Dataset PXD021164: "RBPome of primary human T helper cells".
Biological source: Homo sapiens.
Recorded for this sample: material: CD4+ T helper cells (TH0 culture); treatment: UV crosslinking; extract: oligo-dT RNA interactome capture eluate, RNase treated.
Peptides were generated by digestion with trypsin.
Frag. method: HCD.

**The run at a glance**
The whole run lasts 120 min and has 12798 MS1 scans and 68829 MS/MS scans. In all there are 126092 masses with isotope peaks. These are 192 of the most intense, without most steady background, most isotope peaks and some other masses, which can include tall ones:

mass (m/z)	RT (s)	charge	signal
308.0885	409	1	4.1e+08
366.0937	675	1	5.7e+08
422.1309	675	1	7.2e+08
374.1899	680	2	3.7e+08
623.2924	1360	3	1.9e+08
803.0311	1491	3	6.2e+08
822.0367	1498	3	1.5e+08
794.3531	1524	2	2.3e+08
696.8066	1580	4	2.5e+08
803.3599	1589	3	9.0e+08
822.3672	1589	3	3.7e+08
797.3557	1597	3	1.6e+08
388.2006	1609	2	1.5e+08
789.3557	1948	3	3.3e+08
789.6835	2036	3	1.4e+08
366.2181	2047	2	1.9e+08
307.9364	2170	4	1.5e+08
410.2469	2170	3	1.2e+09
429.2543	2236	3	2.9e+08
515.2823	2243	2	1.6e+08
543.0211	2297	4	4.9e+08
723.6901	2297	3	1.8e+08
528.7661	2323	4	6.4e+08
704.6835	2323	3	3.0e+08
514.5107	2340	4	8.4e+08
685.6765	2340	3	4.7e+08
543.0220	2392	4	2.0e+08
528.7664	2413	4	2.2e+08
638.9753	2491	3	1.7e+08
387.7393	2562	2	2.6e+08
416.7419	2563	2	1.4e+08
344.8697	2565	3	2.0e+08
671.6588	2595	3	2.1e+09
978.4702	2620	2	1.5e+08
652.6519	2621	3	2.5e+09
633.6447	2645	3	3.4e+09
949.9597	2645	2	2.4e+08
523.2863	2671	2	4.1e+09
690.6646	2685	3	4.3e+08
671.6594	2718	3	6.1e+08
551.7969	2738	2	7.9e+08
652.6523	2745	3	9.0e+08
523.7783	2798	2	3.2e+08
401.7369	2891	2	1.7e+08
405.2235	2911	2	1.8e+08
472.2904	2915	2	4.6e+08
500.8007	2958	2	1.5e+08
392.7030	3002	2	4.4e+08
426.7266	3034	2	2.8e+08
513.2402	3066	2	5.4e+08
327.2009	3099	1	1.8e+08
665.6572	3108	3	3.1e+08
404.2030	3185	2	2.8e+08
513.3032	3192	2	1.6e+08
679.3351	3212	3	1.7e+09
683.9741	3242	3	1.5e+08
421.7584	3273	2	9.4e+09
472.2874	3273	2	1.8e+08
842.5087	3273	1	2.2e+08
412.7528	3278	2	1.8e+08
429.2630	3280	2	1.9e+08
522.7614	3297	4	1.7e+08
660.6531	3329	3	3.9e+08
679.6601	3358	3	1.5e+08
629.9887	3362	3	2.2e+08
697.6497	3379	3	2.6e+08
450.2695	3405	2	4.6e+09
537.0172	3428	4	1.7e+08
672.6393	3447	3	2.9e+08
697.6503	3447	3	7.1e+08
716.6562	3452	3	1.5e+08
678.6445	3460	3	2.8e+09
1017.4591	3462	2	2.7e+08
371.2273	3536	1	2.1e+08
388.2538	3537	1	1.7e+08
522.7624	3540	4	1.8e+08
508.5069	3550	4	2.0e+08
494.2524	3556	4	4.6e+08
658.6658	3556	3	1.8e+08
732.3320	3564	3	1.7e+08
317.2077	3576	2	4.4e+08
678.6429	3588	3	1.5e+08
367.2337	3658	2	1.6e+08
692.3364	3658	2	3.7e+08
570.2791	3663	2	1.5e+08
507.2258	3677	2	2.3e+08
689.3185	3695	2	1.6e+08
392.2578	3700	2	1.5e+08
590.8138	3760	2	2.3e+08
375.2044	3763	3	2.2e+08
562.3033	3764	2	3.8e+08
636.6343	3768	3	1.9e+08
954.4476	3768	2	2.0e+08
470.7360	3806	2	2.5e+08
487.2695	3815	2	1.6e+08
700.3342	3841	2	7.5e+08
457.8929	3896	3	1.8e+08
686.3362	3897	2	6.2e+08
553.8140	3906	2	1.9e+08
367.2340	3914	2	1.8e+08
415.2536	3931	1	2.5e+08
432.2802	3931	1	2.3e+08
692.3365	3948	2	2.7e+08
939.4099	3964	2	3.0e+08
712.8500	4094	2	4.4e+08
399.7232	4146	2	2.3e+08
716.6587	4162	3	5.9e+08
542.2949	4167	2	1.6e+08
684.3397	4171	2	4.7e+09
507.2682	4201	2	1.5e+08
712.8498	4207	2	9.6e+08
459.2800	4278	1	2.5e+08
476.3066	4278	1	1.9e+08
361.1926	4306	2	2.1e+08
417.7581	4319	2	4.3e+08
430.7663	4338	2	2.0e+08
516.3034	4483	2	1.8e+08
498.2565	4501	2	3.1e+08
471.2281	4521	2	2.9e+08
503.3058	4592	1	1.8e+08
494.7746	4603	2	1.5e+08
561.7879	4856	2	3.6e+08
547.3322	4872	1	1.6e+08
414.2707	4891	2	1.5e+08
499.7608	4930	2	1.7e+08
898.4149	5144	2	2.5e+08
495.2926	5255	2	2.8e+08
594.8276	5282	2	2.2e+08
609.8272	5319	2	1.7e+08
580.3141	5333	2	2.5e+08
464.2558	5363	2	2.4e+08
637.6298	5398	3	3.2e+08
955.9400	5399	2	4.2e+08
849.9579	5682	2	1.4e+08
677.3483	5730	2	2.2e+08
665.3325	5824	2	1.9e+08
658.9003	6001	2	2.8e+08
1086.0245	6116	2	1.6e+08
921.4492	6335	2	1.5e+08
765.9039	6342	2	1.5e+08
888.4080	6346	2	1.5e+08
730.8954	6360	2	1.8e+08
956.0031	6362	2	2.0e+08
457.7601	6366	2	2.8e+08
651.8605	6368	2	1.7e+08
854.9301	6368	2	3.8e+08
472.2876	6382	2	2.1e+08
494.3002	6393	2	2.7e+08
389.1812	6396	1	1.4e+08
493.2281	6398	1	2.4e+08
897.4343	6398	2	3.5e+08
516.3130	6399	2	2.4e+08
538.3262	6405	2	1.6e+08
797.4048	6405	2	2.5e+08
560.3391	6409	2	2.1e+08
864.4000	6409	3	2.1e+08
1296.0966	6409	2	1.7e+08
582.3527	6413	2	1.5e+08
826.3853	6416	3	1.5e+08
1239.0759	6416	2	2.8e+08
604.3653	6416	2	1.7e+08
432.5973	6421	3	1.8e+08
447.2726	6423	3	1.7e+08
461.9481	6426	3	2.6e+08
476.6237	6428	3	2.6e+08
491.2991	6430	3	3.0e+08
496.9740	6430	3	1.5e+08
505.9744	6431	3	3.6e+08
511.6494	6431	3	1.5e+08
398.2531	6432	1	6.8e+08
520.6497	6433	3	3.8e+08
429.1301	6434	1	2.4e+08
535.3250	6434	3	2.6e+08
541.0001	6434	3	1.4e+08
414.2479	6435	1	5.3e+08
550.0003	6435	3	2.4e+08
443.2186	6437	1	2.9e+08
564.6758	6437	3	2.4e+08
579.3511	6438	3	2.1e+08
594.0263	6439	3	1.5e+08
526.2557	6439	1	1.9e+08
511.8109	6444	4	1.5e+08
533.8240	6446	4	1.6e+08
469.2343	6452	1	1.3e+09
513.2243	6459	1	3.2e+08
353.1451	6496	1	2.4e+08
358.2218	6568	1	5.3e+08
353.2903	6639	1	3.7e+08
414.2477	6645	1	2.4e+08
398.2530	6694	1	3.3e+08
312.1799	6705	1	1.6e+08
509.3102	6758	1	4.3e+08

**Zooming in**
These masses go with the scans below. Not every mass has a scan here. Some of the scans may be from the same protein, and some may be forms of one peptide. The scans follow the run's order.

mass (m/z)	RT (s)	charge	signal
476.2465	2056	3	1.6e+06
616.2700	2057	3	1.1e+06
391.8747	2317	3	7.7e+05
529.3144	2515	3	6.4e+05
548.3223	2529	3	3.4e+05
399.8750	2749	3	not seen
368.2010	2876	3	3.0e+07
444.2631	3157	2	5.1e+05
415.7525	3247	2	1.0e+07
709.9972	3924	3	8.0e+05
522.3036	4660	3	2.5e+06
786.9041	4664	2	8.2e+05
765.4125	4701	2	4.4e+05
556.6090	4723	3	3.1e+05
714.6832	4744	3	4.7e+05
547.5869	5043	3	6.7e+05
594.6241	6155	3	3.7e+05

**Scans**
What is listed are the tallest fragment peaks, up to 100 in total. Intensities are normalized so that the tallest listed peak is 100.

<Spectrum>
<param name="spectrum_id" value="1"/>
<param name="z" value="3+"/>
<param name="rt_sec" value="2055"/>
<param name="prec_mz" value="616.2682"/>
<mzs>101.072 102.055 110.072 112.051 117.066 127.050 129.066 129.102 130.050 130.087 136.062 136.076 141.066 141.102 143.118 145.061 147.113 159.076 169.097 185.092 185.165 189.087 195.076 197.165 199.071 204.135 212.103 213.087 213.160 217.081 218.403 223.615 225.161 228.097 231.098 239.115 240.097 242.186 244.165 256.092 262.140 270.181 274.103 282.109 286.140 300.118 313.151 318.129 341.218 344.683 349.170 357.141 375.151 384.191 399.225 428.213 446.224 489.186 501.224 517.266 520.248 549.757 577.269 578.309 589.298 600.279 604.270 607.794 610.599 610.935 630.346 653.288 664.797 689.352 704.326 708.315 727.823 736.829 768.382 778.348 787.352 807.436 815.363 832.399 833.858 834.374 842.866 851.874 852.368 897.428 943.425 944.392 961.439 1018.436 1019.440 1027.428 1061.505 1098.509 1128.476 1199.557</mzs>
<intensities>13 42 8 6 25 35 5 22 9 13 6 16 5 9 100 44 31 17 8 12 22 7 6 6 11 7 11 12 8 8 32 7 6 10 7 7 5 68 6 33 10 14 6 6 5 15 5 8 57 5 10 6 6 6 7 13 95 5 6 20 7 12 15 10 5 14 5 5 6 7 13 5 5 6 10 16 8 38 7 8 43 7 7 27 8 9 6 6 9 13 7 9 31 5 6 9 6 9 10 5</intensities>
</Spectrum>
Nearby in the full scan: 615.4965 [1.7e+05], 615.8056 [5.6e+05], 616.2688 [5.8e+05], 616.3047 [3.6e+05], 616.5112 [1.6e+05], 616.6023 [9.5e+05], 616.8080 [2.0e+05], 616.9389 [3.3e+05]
Assignments: 147.113: y1 | 262.140: y2 | 349.170: y3 | 446.224: y4 | 223.615: y4^2+ | 517.266: y5 | 630.346: y6 | 832.399: y8 | 961.439: y9 | 1098.509: y10 | 549.757: y10^2+ | 1199.557: y11 | 600.279: y11^2+ | 664.797: y12^2+ | 708.315: y13^2+ | 736.829: y14^2+ | 787.352: y15^2+ | 851.874: y16^2+ | 145.061: b2 | 274.103: b3 | 375.151: b4 | 129.102: y1-H2O | 130.087: y1-NH3 | 428.213: y4-H2O | 727.823: y14-H2O^2+ | 778.348: y15-H2O^2+ | 842.866: y16-H2O^2+ | 127.050: b2-H2O | 256.092: b3-H2O | 357.141: b4-H2O | 117.066: a2 | 610.599: prec-NH3^3+ | 141.066: int TG-H2O | 141.102: int AP-CO | 159.076: int TG | 169.097: int AP | 185.092: int PS | 189.087: int SE-CO | 199.071: int SE-H2O | 213.087: int ET-H2O | 217.081: int SE | 231.098: int ET | 239.115: int TH | 282.109: int PSD-H2O | 300.118: int PSD | 318.129: int SET | 102.055: imm. E | 110.072: imm. H | 610.935: prec-NH3^3+ isotope
Likeliest peptide: GSETGSETHESDLAPSDK
Match probability: 0.99
Also possible: none

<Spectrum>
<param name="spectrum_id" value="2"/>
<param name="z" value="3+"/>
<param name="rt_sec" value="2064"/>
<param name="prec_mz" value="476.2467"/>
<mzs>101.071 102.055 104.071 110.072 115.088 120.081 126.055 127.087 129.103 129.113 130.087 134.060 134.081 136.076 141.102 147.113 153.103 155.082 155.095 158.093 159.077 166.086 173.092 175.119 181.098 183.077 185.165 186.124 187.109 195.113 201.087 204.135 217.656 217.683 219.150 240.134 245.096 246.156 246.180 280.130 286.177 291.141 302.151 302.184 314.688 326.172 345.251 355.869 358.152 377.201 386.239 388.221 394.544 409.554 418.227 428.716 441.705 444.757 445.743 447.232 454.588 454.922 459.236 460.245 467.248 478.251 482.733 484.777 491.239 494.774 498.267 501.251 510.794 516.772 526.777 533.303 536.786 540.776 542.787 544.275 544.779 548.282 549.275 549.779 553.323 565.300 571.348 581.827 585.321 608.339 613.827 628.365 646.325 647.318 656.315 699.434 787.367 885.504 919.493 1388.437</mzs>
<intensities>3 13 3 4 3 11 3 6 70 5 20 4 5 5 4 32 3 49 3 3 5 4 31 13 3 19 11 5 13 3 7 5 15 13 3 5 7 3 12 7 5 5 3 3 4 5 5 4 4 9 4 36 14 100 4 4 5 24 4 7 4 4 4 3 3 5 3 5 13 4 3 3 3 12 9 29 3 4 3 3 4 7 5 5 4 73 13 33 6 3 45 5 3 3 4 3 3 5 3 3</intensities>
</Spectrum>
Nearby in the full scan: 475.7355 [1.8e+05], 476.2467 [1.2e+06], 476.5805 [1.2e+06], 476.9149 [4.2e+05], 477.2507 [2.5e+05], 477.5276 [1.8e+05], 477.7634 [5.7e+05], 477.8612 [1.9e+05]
Assignments: 147.113: y1 | 246.180: y2 | 345.251: y3 | 571.348: y5 | 286.177: y5^2+ | 699.434: y6 | 885.504: y7 | 516.772: y8^2+ | 565.300: y9^2+ | 377.201: y9^3+ | 613.827: y10^2+ | 409.554: y10^3+ | 201.087: b2 | 129.103: y1-H2O | 130.087: y1-NH3 | 484.777: y8-CH4SO^2+ | 533.303: y9-CH4SO^2+ | 581.827: y10-CH4SO^2+ | 183.077: b2-H2O | 280.130: b3-H2O | 102.055: a1 | 173.092: a2 | 326.172: int PEV
Likeliest peptide: EAPPM(ox)E(cam)KPEVVK
Match probability: 0.65
Also possible: EAPPM(ox)EKPE(cam)VVK (0.05)
Same sequence; the site is what is uncertain.

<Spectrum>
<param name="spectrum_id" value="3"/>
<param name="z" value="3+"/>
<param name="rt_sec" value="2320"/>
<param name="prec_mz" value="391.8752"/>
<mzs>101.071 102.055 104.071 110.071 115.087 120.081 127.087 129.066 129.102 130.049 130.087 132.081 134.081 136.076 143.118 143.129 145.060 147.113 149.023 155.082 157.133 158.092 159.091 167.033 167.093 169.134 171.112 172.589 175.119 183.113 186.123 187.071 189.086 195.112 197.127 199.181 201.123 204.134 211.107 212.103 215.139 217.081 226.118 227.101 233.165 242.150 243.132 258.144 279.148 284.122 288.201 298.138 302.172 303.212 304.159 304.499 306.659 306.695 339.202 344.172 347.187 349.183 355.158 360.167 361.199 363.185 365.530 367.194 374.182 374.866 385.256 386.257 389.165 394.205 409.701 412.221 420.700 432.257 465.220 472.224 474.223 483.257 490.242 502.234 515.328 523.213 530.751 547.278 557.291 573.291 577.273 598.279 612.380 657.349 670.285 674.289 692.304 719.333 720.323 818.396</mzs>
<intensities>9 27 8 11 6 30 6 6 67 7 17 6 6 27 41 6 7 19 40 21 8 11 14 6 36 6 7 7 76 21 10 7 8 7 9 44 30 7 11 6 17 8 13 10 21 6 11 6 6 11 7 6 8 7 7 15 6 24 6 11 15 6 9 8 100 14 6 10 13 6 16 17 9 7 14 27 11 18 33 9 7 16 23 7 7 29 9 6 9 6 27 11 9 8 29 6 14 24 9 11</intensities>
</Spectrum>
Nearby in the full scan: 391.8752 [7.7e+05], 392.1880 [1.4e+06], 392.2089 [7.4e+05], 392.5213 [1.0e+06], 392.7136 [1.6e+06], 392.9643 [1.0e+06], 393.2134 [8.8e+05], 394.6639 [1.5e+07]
Assignments: 147.113: y1 | 303.212: y2 | 432.257: y3 | 547.278: y4 | 719.333: y5 | 360.167: y5^2+ | 818.396: y6 | 409.701: y6^2+ | 474.223: y7^2+ | 129.102: y1-H2O | 130.087: y1-NH3 | 465.220: y7-H2O^2+ | 199.181: a2 | 102.055: imm. E
Likeliest peptide: LIEVD(cam)DERK
Match probability: 0.35
Also possible: none

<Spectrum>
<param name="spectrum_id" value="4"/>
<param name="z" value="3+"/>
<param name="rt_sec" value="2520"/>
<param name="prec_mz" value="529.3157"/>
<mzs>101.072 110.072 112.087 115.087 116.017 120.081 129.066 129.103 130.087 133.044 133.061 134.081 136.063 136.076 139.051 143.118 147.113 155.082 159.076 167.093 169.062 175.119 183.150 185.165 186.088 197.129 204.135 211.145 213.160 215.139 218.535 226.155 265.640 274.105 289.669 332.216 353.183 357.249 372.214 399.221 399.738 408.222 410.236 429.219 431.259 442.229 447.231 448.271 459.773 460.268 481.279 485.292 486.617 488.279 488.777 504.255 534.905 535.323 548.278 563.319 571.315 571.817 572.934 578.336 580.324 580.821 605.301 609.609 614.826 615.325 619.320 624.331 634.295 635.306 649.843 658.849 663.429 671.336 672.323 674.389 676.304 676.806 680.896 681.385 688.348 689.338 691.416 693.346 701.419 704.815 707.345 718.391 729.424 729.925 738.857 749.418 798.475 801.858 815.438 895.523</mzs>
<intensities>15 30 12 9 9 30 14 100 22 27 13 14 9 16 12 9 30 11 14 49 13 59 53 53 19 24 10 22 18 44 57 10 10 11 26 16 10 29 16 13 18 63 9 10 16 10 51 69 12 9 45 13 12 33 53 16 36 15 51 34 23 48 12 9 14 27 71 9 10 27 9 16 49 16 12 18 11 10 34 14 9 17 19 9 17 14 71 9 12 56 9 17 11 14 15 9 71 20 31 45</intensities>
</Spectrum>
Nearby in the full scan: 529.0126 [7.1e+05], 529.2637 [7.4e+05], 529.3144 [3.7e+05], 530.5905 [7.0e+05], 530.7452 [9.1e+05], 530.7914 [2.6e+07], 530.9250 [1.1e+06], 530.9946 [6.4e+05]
Assignments: 147.113: y1 | 357.249: y3 | 701.419: y6 | 798.475: y7 | 399.738: y7^2+ | 895.523: y8 | 448.271: y8^2+ | 680.896: y13^2+ | 729.424: y14^2+ | 486.617: y14^3+ | 226.155: b2 | 481.279: b5 | 578.336: b6 | 289.669: b6^2+ | 691.416: b7 | 129.103: y1-H2O | 130.087: y1-NH3 | 674.389: b7-NH3 | 353.183: int PPTG | 442.229: int PSKE | 563.319: int PPTGPL | 729.925: y14^2+ isotope
Likeliest peptide: KPPTGPLPPSKEPLK
Match probability: 0.99
Also possible: none

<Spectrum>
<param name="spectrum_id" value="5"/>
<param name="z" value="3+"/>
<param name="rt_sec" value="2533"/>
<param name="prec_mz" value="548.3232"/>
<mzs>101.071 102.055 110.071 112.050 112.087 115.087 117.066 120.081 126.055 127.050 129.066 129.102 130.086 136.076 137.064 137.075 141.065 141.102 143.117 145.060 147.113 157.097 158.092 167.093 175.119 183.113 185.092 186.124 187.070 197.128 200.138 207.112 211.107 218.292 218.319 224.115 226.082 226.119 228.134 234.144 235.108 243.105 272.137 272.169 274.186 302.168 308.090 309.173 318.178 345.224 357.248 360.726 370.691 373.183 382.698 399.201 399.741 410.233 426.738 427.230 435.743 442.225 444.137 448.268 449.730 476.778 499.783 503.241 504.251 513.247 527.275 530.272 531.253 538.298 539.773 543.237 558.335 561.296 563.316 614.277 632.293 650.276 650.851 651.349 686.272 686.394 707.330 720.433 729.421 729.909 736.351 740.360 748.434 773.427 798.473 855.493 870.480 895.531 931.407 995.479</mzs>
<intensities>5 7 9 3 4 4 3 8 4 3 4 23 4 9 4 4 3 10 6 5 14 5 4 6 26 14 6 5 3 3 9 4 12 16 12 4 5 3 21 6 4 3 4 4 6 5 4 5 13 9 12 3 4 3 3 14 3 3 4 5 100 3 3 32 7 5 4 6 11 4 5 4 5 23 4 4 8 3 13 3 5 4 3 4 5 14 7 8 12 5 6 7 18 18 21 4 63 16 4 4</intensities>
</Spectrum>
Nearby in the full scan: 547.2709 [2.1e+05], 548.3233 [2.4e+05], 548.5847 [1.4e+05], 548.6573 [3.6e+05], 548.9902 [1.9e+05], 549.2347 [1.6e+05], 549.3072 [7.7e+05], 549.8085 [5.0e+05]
Relative to scan 4, the neutral mass is about 57.02 Da heavier. Recurring here: scan 4's y1, y3, y7, y7^2+, y8, y8^2+ and y14^2+. Moved by the same mass, divided by the ion's charge: scan 4's b5 to 538.298, b6^2+ to 318.178, b7 to 748.434.
Assignments: 147.113: y1 | 357.248: y3 | 798.473: y7 | 399.741: y7^2+ | 895.531: y8 | 448.268: y8^2+ | 729.421: y14^2+ | 186.124: b1 | 538.298: b5 | 318.178: b6^2+ | 748.434: b7 | 129.102: y1-H2O | 130.086: y1-NH3 | 309.173: b6-H2O^2+ | 563.316: int PPTGPL | 102.055: imm. E
Likeliest peptide: (cam)-KPPTGPLPPSKEPLK
Match probability: 0.50
Also possible: K(cam)PPTGPLPPSKEPLK (0.35)
Same sequence; the site is what is uncertain.

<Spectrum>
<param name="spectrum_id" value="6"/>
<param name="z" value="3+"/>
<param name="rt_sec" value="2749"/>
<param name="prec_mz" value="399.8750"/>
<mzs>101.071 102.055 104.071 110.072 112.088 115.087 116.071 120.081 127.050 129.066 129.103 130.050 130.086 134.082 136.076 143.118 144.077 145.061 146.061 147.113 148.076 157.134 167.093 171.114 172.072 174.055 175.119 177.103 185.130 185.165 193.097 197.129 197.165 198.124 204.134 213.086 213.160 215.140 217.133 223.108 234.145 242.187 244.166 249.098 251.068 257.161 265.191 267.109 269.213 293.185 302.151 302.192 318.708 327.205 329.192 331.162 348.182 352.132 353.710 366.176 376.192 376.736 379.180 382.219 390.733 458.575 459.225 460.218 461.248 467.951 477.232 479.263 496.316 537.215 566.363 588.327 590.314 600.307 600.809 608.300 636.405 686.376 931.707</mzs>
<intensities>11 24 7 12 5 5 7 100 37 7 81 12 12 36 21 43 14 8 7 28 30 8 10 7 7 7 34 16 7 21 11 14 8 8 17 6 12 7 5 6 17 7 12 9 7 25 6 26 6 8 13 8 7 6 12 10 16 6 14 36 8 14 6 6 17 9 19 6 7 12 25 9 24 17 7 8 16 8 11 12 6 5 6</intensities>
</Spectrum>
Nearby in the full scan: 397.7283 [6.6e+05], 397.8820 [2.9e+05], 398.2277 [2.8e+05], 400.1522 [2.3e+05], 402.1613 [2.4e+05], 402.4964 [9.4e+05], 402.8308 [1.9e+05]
Assignments: 147.113: y1 | 234.145: y2 | 348.182: y3 | 477.232: y4 | 590.314: y5 | 267.109: b2 | 366.176: b3 | 479.263: b4 | 608.300: b5 | 129.103: y1-H2O | 130.086: y1-NH3 | 331.162: y3-NH3 | 459.225: y4-H2O | 249.098: b2-H2O | 461.248: b4-H2O | 102.055: a1 | 110.072: imm. H
Likeliest peptide: EHVLELENSK
Match probability: 0.99
Also possible: none

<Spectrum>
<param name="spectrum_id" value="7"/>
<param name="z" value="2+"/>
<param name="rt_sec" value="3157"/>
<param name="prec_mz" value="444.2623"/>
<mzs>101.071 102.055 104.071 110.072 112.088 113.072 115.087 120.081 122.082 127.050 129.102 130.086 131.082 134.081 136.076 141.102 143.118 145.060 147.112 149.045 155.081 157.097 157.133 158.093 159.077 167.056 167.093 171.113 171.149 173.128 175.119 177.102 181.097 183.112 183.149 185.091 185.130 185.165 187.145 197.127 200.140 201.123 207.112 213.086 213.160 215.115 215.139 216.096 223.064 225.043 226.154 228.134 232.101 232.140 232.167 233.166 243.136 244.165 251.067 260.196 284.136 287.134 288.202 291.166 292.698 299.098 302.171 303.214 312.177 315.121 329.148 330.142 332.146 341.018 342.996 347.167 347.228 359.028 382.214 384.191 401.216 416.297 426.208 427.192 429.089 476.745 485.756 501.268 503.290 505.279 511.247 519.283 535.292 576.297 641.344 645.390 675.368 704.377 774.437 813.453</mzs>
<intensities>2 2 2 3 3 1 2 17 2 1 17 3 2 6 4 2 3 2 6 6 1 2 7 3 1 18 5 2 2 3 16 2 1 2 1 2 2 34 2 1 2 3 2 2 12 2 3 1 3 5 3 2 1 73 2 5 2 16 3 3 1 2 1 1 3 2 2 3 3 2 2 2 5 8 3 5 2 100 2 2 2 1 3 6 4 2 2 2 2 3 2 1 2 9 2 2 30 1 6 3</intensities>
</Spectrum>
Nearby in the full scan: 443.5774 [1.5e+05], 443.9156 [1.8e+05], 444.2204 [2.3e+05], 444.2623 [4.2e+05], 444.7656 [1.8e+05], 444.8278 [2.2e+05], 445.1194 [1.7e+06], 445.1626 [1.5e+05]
Assignments: 147.112: y1 | 260.196: y2 | 347.228: y3 | 519.283: y4 | 576.297: y5 | 675.368: y6 | 774.437: y7 | 213.160: b2 | 129.102: y1-H2O | 130.086: y1-NH3 | 501.268: y4-H2O | 185.165: a2
Likeliest peptide: LVVGD(cam)SLK
Match probability: 0.90
Also possible: none

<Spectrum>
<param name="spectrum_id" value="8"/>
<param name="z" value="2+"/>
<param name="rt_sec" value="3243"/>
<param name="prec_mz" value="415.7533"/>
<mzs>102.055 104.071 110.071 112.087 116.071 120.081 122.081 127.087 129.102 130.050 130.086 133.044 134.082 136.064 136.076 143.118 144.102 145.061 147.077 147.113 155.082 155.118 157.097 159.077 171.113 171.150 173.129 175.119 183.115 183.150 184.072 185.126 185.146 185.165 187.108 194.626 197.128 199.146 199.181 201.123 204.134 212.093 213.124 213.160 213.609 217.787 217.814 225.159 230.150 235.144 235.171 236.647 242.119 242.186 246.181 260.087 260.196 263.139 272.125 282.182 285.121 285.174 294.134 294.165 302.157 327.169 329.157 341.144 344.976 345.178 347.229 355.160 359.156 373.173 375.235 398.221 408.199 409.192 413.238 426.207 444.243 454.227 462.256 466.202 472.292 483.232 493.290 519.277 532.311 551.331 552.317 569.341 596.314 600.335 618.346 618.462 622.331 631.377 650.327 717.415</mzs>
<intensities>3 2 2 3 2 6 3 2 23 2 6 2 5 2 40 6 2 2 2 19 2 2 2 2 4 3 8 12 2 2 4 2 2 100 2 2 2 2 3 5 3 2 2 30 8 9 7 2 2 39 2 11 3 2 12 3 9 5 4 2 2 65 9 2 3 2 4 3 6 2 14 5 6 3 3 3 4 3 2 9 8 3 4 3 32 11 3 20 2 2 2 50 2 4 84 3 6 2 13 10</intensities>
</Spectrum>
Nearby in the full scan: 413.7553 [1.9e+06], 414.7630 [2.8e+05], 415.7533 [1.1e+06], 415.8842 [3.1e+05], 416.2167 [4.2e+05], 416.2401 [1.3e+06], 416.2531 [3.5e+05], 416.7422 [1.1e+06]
Against scan 7, the neutral mass is about 57.02 Da lighter. Recurring here: that scan's b2, y1, y2 and y3. Moved by the same mass: that scan's y4 to 462.256, y5 to 519.277, y6 to 618.346, y7 to 717.415.
Assignments: 147.113: y1 | 260.196: y2 | 347.229: y3 | 462.256: y4 | 519.277: y5 | 618.346: y6 | 717.415: y7 | 213.160: b2 | 129.102: y1-H2O | 130.086: y1-NH3 | 242.186: y2-H2O | 444.243: y4-H2O | 600.335: y6-H2O | 185.165: a2 | 260.087: int GDS | 272.125: int VGD | 359.156: int VGDS | 373.173: int GDSL
Likeliest peptide: LVVGDSLK
Match probability: 0.99
Also possible: none

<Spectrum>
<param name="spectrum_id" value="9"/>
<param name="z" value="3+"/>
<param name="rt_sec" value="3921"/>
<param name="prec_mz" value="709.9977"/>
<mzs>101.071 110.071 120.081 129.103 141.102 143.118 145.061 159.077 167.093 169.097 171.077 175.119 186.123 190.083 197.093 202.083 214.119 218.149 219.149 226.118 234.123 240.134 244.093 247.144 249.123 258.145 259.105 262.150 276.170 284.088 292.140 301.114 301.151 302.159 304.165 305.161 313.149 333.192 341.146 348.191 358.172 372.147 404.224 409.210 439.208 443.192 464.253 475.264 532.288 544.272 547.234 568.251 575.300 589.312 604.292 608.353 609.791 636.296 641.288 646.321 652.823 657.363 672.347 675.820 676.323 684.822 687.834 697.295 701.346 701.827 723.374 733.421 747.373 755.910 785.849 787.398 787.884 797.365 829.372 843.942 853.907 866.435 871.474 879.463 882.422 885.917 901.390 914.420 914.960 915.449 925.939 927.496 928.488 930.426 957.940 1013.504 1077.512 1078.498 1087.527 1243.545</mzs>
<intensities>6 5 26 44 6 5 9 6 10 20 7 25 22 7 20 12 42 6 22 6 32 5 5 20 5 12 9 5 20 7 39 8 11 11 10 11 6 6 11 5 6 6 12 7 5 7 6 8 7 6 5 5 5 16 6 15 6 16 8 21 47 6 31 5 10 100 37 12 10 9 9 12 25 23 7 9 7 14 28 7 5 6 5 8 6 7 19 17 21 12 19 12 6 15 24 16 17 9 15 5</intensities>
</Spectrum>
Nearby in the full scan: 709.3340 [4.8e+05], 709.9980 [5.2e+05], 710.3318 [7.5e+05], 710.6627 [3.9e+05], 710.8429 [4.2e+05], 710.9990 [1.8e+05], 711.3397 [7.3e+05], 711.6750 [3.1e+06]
Assignments: 175.119: y1 | 575.300: y5 | 672.347: y6 | 930.426: y8 | 1077.512: y9 | 636.296: y10^2+ | 684.822: y11^2+ | 785.849: y13^2+ | 829.372: y14^2+ | 885.917: y15^2+ | 914.420: y16^2+ | 957.940: y17^2+ | 214.119: b2 | 301.151: b3 | 358.172: b4 | 608.353: y6-CH4SO | 866.435: y8-CH4SO | 1013.504: y9-CH4SO | 604.292: y10-CH4SO^2+ | 652.823: y11-CH4SO^2+ | 675.820: y11-H2O^2+ | 797.365: y14-CH4SO^2+ | 853.907: y15-CH4SO^2+ | 882.422: y16-CH4SO^2+ | 925.939: y17-CH4SO^2+ | 197.093: b2-NH3 | 341.146: b4-NH3 | 186.123: a2 | 240.134: int SGL-H2O | 258.145: int SGL | 259.105: int NSG | 439.208: int PH(cam)F | 568.251: int PH(cam)FE | 697.295: int PH(cam)FEE | 110.071: imm. H | 120.081: imm. F
Likeliest peptide: VNSGLSSDPH(cam)FEEPGPM(ox)VR
Match probability: 0.85
Also possible: none

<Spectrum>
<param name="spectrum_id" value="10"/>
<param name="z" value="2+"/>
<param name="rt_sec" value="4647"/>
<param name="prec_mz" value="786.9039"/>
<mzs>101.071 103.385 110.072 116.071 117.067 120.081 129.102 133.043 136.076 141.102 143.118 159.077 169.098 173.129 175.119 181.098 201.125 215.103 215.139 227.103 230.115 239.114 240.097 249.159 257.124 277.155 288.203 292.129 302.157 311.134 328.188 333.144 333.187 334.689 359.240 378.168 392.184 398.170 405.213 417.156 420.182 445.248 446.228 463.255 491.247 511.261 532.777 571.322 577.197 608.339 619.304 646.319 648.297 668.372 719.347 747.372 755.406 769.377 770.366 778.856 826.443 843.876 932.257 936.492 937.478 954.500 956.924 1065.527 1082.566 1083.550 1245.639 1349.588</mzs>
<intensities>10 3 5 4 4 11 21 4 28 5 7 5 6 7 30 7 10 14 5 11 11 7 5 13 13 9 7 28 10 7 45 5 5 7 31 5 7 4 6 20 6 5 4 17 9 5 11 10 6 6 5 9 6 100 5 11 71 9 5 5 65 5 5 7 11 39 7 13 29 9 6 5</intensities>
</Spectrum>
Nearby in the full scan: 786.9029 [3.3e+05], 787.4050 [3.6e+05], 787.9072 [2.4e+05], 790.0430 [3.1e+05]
Assignments: 175.119: y1 | 288.203: y2 | 359.240: y3 | 571.322: y5 | 668.372: y6 | 755.406: y7 | 826.443: y8 | 954.500: y9 | 1082.566: y10 | 1245.639: y11 | 215.103: b2 | 328.188: b3 | 491.247: b4 | 619.304: b5 | 747.372: b6 | 405.213: y8-NH3^2+ | 936.492: y9-H2O | 937.478: y9-NH3 | 1065.527: y10-NH3 | 532.777: y10-H2O^2+ | 463.255: a4 | 159.077: int AS | 249.159: int LY-CO | 257.124: int QQ | 277.155: int LY | 292.129: int YQ | 392.184: int DLY | 101.071: imm. Q | 136.076: imm. Y
Likeliest peptide: VDLYQQASPPDALR
Match probability: 0.99
Also possible: none

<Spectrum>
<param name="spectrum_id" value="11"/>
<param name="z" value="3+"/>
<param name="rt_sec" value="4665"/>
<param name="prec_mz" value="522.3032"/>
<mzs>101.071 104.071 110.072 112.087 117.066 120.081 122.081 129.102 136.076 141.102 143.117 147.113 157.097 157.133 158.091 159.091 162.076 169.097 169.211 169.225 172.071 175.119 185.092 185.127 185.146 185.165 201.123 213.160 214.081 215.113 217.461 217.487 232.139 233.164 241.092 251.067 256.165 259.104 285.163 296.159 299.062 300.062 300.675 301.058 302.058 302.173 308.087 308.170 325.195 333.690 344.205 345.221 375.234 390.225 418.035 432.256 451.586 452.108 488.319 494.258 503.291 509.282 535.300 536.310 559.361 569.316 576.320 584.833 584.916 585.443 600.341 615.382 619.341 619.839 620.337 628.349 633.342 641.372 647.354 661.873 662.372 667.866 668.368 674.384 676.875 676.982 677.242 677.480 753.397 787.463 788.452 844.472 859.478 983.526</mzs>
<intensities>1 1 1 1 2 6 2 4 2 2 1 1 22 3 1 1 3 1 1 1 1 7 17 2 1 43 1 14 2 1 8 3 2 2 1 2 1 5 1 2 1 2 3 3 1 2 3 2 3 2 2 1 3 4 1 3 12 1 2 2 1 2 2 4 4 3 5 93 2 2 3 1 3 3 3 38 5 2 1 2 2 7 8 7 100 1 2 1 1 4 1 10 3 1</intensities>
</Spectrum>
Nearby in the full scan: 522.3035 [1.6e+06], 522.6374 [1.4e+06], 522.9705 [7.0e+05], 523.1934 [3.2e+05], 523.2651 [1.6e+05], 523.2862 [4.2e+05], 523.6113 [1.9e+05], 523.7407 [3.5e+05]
Assignments: 175.119: y1 | 232.139: y2 | 345.221: y3 | 432.256: y4 | 503.291: y5 | 600.341: y6 | 300.675: y6^2+ | 844.472: y8 | 536.310: y10^2+ | 584.833: y11^2+ | 628.349: y12^2+ | 676.875: y13^2+ | 451.586: y13^3+ | 213.160: b2 | 158.091: y1-NH3 | 215.113: y2-NH3 | 983.526: y9-NH3 | 576.320: y11-NH3^2+ | 619.341: y12-H2O^2+ | 619.839: y12-NH3^2+ | 667.866: y13-H2O^2+ | 668.368: y13-NH3^2+ | 185.165: a2 | 141.102: int PA-CO | 157.097: int PS-CO | 169.097: int PA | 185.092: int PS | 201.123: int SL | 325.195: int PAR | 509.282: int PSPAR | 569.316: int PARPF | 112.087: imm. R-NH3 | 120.081: imm. F | 620.337: y12-NH3^2+ isotope
Likeliest peptide: VLPSPARPFPASLGR
Match probability: 0.99
Also possible: none

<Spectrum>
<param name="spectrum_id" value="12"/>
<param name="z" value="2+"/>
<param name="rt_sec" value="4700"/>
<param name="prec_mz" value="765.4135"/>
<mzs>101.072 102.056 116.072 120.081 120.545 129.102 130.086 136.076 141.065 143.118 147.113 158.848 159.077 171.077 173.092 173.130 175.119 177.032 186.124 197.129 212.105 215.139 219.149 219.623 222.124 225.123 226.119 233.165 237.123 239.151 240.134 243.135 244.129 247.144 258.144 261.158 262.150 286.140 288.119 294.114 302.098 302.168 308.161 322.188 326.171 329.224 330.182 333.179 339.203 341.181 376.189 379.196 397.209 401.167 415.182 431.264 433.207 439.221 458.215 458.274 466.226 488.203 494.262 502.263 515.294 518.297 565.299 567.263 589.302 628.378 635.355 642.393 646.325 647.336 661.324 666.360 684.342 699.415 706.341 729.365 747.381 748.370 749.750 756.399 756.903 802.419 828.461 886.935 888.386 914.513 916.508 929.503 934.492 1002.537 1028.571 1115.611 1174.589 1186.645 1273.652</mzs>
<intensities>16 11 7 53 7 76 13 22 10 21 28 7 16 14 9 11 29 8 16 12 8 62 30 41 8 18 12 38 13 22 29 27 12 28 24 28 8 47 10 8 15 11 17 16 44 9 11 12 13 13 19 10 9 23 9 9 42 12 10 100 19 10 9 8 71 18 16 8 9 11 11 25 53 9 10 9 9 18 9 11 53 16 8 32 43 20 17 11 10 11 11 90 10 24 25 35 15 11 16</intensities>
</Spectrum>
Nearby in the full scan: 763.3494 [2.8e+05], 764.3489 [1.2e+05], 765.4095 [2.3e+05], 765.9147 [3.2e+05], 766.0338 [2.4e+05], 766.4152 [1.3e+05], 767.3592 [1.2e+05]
Assignments: 175.119: y1 | 262.150: y2 | 458.274: y4 | 642.393: y6 | 828.461: y7 | 929.503: y8 | 1028.571: y9 | 1115.611: y10 | 1186.645: y11 | 243.135: b2 | 635.355: y12-H2O^2+ | 225.123: b2-H2O | 326.171: b3-H2O | 397.209: b4-H2O | 102.056: a1 | 215.139: a2 | 756.399: prec-H2O^2+ | 756.903: prec-NH3^2+ | 240.134: int ASV-H2O | 258.144: int ASV
Likeliest peptide: ELTASVTE(cam)AIPVSR
Match probability: 0.30
Also possible: none

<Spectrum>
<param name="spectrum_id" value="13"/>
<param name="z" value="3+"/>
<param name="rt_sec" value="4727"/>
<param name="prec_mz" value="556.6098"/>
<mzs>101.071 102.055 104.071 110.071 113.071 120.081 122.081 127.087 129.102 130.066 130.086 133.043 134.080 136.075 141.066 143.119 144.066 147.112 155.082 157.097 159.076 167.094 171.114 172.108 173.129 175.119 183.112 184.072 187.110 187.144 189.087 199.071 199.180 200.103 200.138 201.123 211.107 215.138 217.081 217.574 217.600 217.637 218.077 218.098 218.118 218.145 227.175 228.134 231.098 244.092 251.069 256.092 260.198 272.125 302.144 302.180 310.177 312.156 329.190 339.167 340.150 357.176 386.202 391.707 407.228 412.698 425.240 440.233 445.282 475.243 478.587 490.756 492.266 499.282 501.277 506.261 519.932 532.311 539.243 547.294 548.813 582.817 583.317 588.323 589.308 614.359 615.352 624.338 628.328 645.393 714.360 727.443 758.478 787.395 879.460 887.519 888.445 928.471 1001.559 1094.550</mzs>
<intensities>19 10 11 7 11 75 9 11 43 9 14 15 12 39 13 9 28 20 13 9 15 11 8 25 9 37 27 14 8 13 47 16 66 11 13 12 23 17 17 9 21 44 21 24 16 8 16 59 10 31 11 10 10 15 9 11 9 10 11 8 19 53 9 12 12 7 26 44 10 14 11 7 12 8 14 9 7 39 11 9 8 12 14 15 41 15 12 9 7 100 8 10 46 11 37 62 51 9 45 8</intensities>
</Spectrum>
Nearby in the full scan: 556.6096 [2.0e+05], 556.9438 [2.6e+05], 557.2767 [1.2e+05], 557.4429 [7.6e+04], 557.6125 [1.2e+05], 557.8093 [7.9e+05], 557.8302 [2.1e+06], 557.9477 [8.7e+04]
Assignments: 175.119: y1 | 475.243: y3 | 588.323: y4 | 391.707: y5^2+ | 879.460: y6 | 440.233: y6^2+ | 490.756: y7^2+ | 547.294: y8^2+ | 582.817: y9^2+ | 217.081: b2 | 199.071: b2-H2O | 256.092: b3-H2O | 189.087: a2 | 102.055: imm. E | 110.071: imm. H | 583.317: y9^2+ isotope
Likeliest peptide: DTGTEALTPH(cam)IWNR
Match probability: 0.40
Also possible: none

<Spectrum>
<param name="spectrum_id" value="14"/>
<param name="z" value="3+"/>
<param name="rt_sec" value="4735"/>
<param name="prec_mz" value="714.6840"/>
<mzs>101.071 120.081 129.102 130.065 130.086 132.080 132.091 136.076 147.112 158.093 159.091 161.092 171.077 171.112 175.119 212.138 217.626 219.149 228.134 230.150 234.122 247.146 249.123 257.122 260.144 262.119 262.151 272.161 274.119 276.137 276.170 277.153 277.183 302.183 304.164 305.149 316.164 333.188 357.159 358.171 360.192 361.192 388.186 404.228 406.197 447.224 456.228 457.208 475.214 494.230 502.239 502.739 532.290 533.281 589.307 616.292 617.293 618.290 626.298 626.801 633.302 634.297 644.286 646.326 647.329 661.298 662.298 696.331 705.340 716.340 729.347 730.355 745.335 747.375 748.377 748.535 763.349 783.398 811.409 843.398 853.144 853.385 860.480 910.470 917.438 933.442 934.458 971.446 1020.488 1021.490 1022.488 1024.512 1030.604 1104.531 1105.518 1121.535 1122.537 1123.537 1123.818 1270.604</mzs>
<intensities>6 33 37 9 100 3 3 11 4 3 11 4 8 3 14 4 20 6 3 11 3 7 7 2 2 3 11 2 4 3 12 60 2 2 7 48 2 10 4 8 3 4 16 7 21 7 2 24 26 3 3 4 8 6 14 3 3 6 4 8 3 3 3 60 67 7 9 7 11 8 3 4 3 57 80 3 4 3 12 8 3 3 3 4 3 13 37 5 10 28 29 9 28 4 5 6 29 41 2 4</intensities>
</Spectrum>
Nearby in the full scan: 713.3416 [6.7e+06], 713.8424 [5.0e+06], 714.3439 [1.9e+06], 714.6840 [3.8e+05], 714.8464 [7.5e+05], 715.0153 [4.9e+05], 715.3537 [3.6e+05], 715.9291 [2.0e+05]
Assignments: 175.119: y1 | 304.164: y2 | 618.290: y5 | 358.171: y6^2+ | 843.398: y7 | 971.446: y8 | 811.409: b7 | 910.470: b8 | 1024.512: b9 | 158.093: y1-NH3 | 316.164: b6-NH3^2+ | 447.224: b8-NH3^2+ | 705.340: b12-H2O^2+ | 101.071: imm. Q | 120.081: imm. F | 136.076: imm. Y
Likeliest peptide: RSLGYAYVNFQQPAD(cam)AER
Match probability: 0.30
Also possible: RSLGYAYVNFQQPADAE(cam)R (0.05)
Same sequence; the site is what is uncertain.

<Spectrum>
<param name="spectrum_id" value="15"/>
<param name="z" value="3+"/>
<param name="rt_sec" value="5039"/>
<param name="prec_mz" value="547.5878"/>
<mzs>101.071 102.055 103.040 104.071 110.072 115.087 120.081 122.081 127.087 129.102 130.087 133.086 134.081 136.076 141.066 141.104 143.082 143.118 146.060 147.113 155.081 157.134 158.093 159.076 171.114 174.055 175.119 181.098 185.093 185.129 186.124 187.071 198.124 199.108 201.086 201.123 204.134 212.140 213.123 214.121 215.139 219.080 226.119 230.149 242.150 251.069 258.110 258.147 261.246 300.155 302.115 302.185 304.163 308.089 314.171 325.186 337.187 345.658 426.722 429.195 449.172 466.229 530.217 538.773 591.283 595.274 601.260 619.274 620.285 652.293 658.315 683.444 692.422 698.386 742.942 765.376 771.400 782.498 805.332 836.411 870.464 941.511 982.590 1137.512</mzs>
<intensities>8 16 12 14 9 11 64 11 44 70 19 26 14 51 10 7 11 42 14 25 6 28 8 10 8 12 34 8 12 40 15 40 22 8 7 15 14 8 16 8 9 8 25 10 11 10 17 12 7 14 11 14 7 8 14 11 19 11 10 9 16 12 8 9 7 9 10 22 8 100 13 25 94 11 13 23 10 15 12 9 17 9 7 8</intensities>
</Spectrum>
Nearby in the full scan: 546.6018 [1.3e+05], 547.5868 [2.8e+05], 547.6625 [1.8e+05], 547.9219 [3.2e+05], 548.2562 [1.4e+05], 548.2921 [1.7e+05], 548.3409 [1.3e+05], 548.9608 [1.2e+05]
Assignments: 147.113: y1 | 337.187: y2 | 466.229: y3 | 595.274: y4 | 652.293: y5 | 765.376: y6 | 836.411: y7 | 219.080: b2 | 449.172: b4 | 619.274: b6 | 805.332: b8 | 129.102: y1-H2O | 130.087: y1-NH3 | 155.081: b2-CH4SO | 302.115: b3-H2O | 601.260: b6-H2O | 591.283: a6 | 102.055: imm. E
Likeliest peptide: M(ox)ATEVAADALGEEW(kyn)K
Match probability: 0.90
Also possible: none

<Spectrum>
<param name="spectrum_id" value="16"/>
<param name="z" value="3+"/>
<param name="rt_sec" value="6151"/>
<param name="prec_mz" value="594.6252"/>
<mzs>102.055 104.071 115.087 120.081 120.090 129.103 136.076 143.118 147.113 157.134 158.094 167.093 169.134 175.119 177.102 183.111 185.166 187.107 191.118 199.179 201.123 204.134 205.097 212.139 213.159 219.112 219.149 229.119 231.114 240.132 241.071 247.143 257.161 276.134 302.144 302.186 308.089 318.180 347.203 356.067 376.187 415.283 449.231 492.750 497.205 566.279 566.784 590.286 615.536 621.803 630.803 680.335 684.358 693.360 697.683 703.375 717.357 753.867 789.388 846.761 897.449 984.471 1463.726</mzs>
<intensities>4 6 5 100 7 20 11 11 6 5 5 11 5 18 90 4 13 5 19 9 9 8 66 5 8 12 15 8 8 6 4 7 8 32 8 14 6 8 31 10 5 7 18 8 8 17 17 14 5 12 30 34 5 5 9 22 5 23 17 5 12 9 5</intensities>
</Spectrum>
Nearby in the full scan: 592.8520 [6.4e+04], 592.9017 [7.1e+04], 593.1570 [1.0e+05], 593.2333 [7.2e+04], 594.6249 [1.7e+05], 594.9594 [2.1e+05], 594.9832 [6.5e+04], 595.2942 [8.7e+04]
Assignments: 175.119: y1 | 347.203: y3 | 590.286: y5 | 703.375: y6 | 897.449: y7 | 449.231: y7^2+ | 984.471: y8 | 492.750: y8^2+ | 566.279: y9^2+ | 630.803: y10^2+ | 680.335: y11^2+ | 789.388: y13^2+ | 205.097: b2 | 276.134: b3 | 158.094: y1-NH3 | 621.803: y10-H2O^2+ | 177.102: a2 | 191.118: int FA-CO | 201.123: int VE-CO | 219.112: int FA | 219.149: int FV-CO | 229.119: int VE | 247.143: int FV | 318.180: int AFV | 376.187: int FVE | 102.055: imm. E | 120.081: imm. F | 566.784: y9^2+ isotope
Likeliest peptide: GFAFVEFSH(cam)LQDATR
Match probability: 0.90
Also possible: none

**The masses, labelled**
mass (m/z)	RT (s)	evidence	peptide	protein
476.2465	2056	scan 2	EAPPM(ox)E(cam)KPEVVK (uncertain)	RPS15, if the peptide is right
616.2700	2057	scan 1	GSETGSETHESDLAPSDK	PRRC2A
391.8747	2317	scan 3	LIEVD(cam)DERK (only a guess)	RPS6, if the peptide is right
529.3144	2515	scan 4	KPPTGPLPPSKEPLK	PRRC2A
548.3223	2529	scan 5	(cam)-KPPTGPLPPSKEPLK (site uncertain)	PRRC2A
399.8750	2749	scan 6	EHVLELENSK	AKAP1
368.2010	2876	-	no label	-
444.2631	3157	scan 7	LVVGD(cam)SLK	PRRC2A
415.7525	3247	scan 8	LVVGDSLK	PRRC2A
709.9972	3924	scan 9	VNSGLSSDPH(cam)FEEPGPM(ox)VR	PRRC2A
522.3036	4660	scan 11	VLPSPARPFPASLGR	PRRC2A
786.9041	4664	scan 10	VDLYQQASPPDALR	PRRC2A
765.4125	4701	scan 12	ELTASVTE(cam)AIPVSR (only a guess)	PRRC2A, if the peptide is right
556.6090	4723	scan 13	DTGTEALTPH(cam)IWNR (only a guess)	PRRC2A, if the peptide is right
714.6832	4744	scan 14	RSLGYAYVNFQQPAD(cam)AER (only a guess)	PABPC1 (or a close relative), if the peptide is right
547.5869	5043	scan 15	M(ox)ATEVAADALGEEW(kyn)K	RPS6
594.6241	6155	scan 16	GFAFVEFSH(cam)LQDATR	RBM10

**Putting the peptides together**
- Scans 1, 4, 5, 7, 8, 9, 10 and 11: 6 peptides of Protein PRRC2A (PRRC2A, P48634). These scans cover residues 1105-1122, 1196-1210, 1523-1541, 1773-1780, 2033-2047 and 2106-2119 of its 2157 residues. Scans 12 and 13 may belong here too.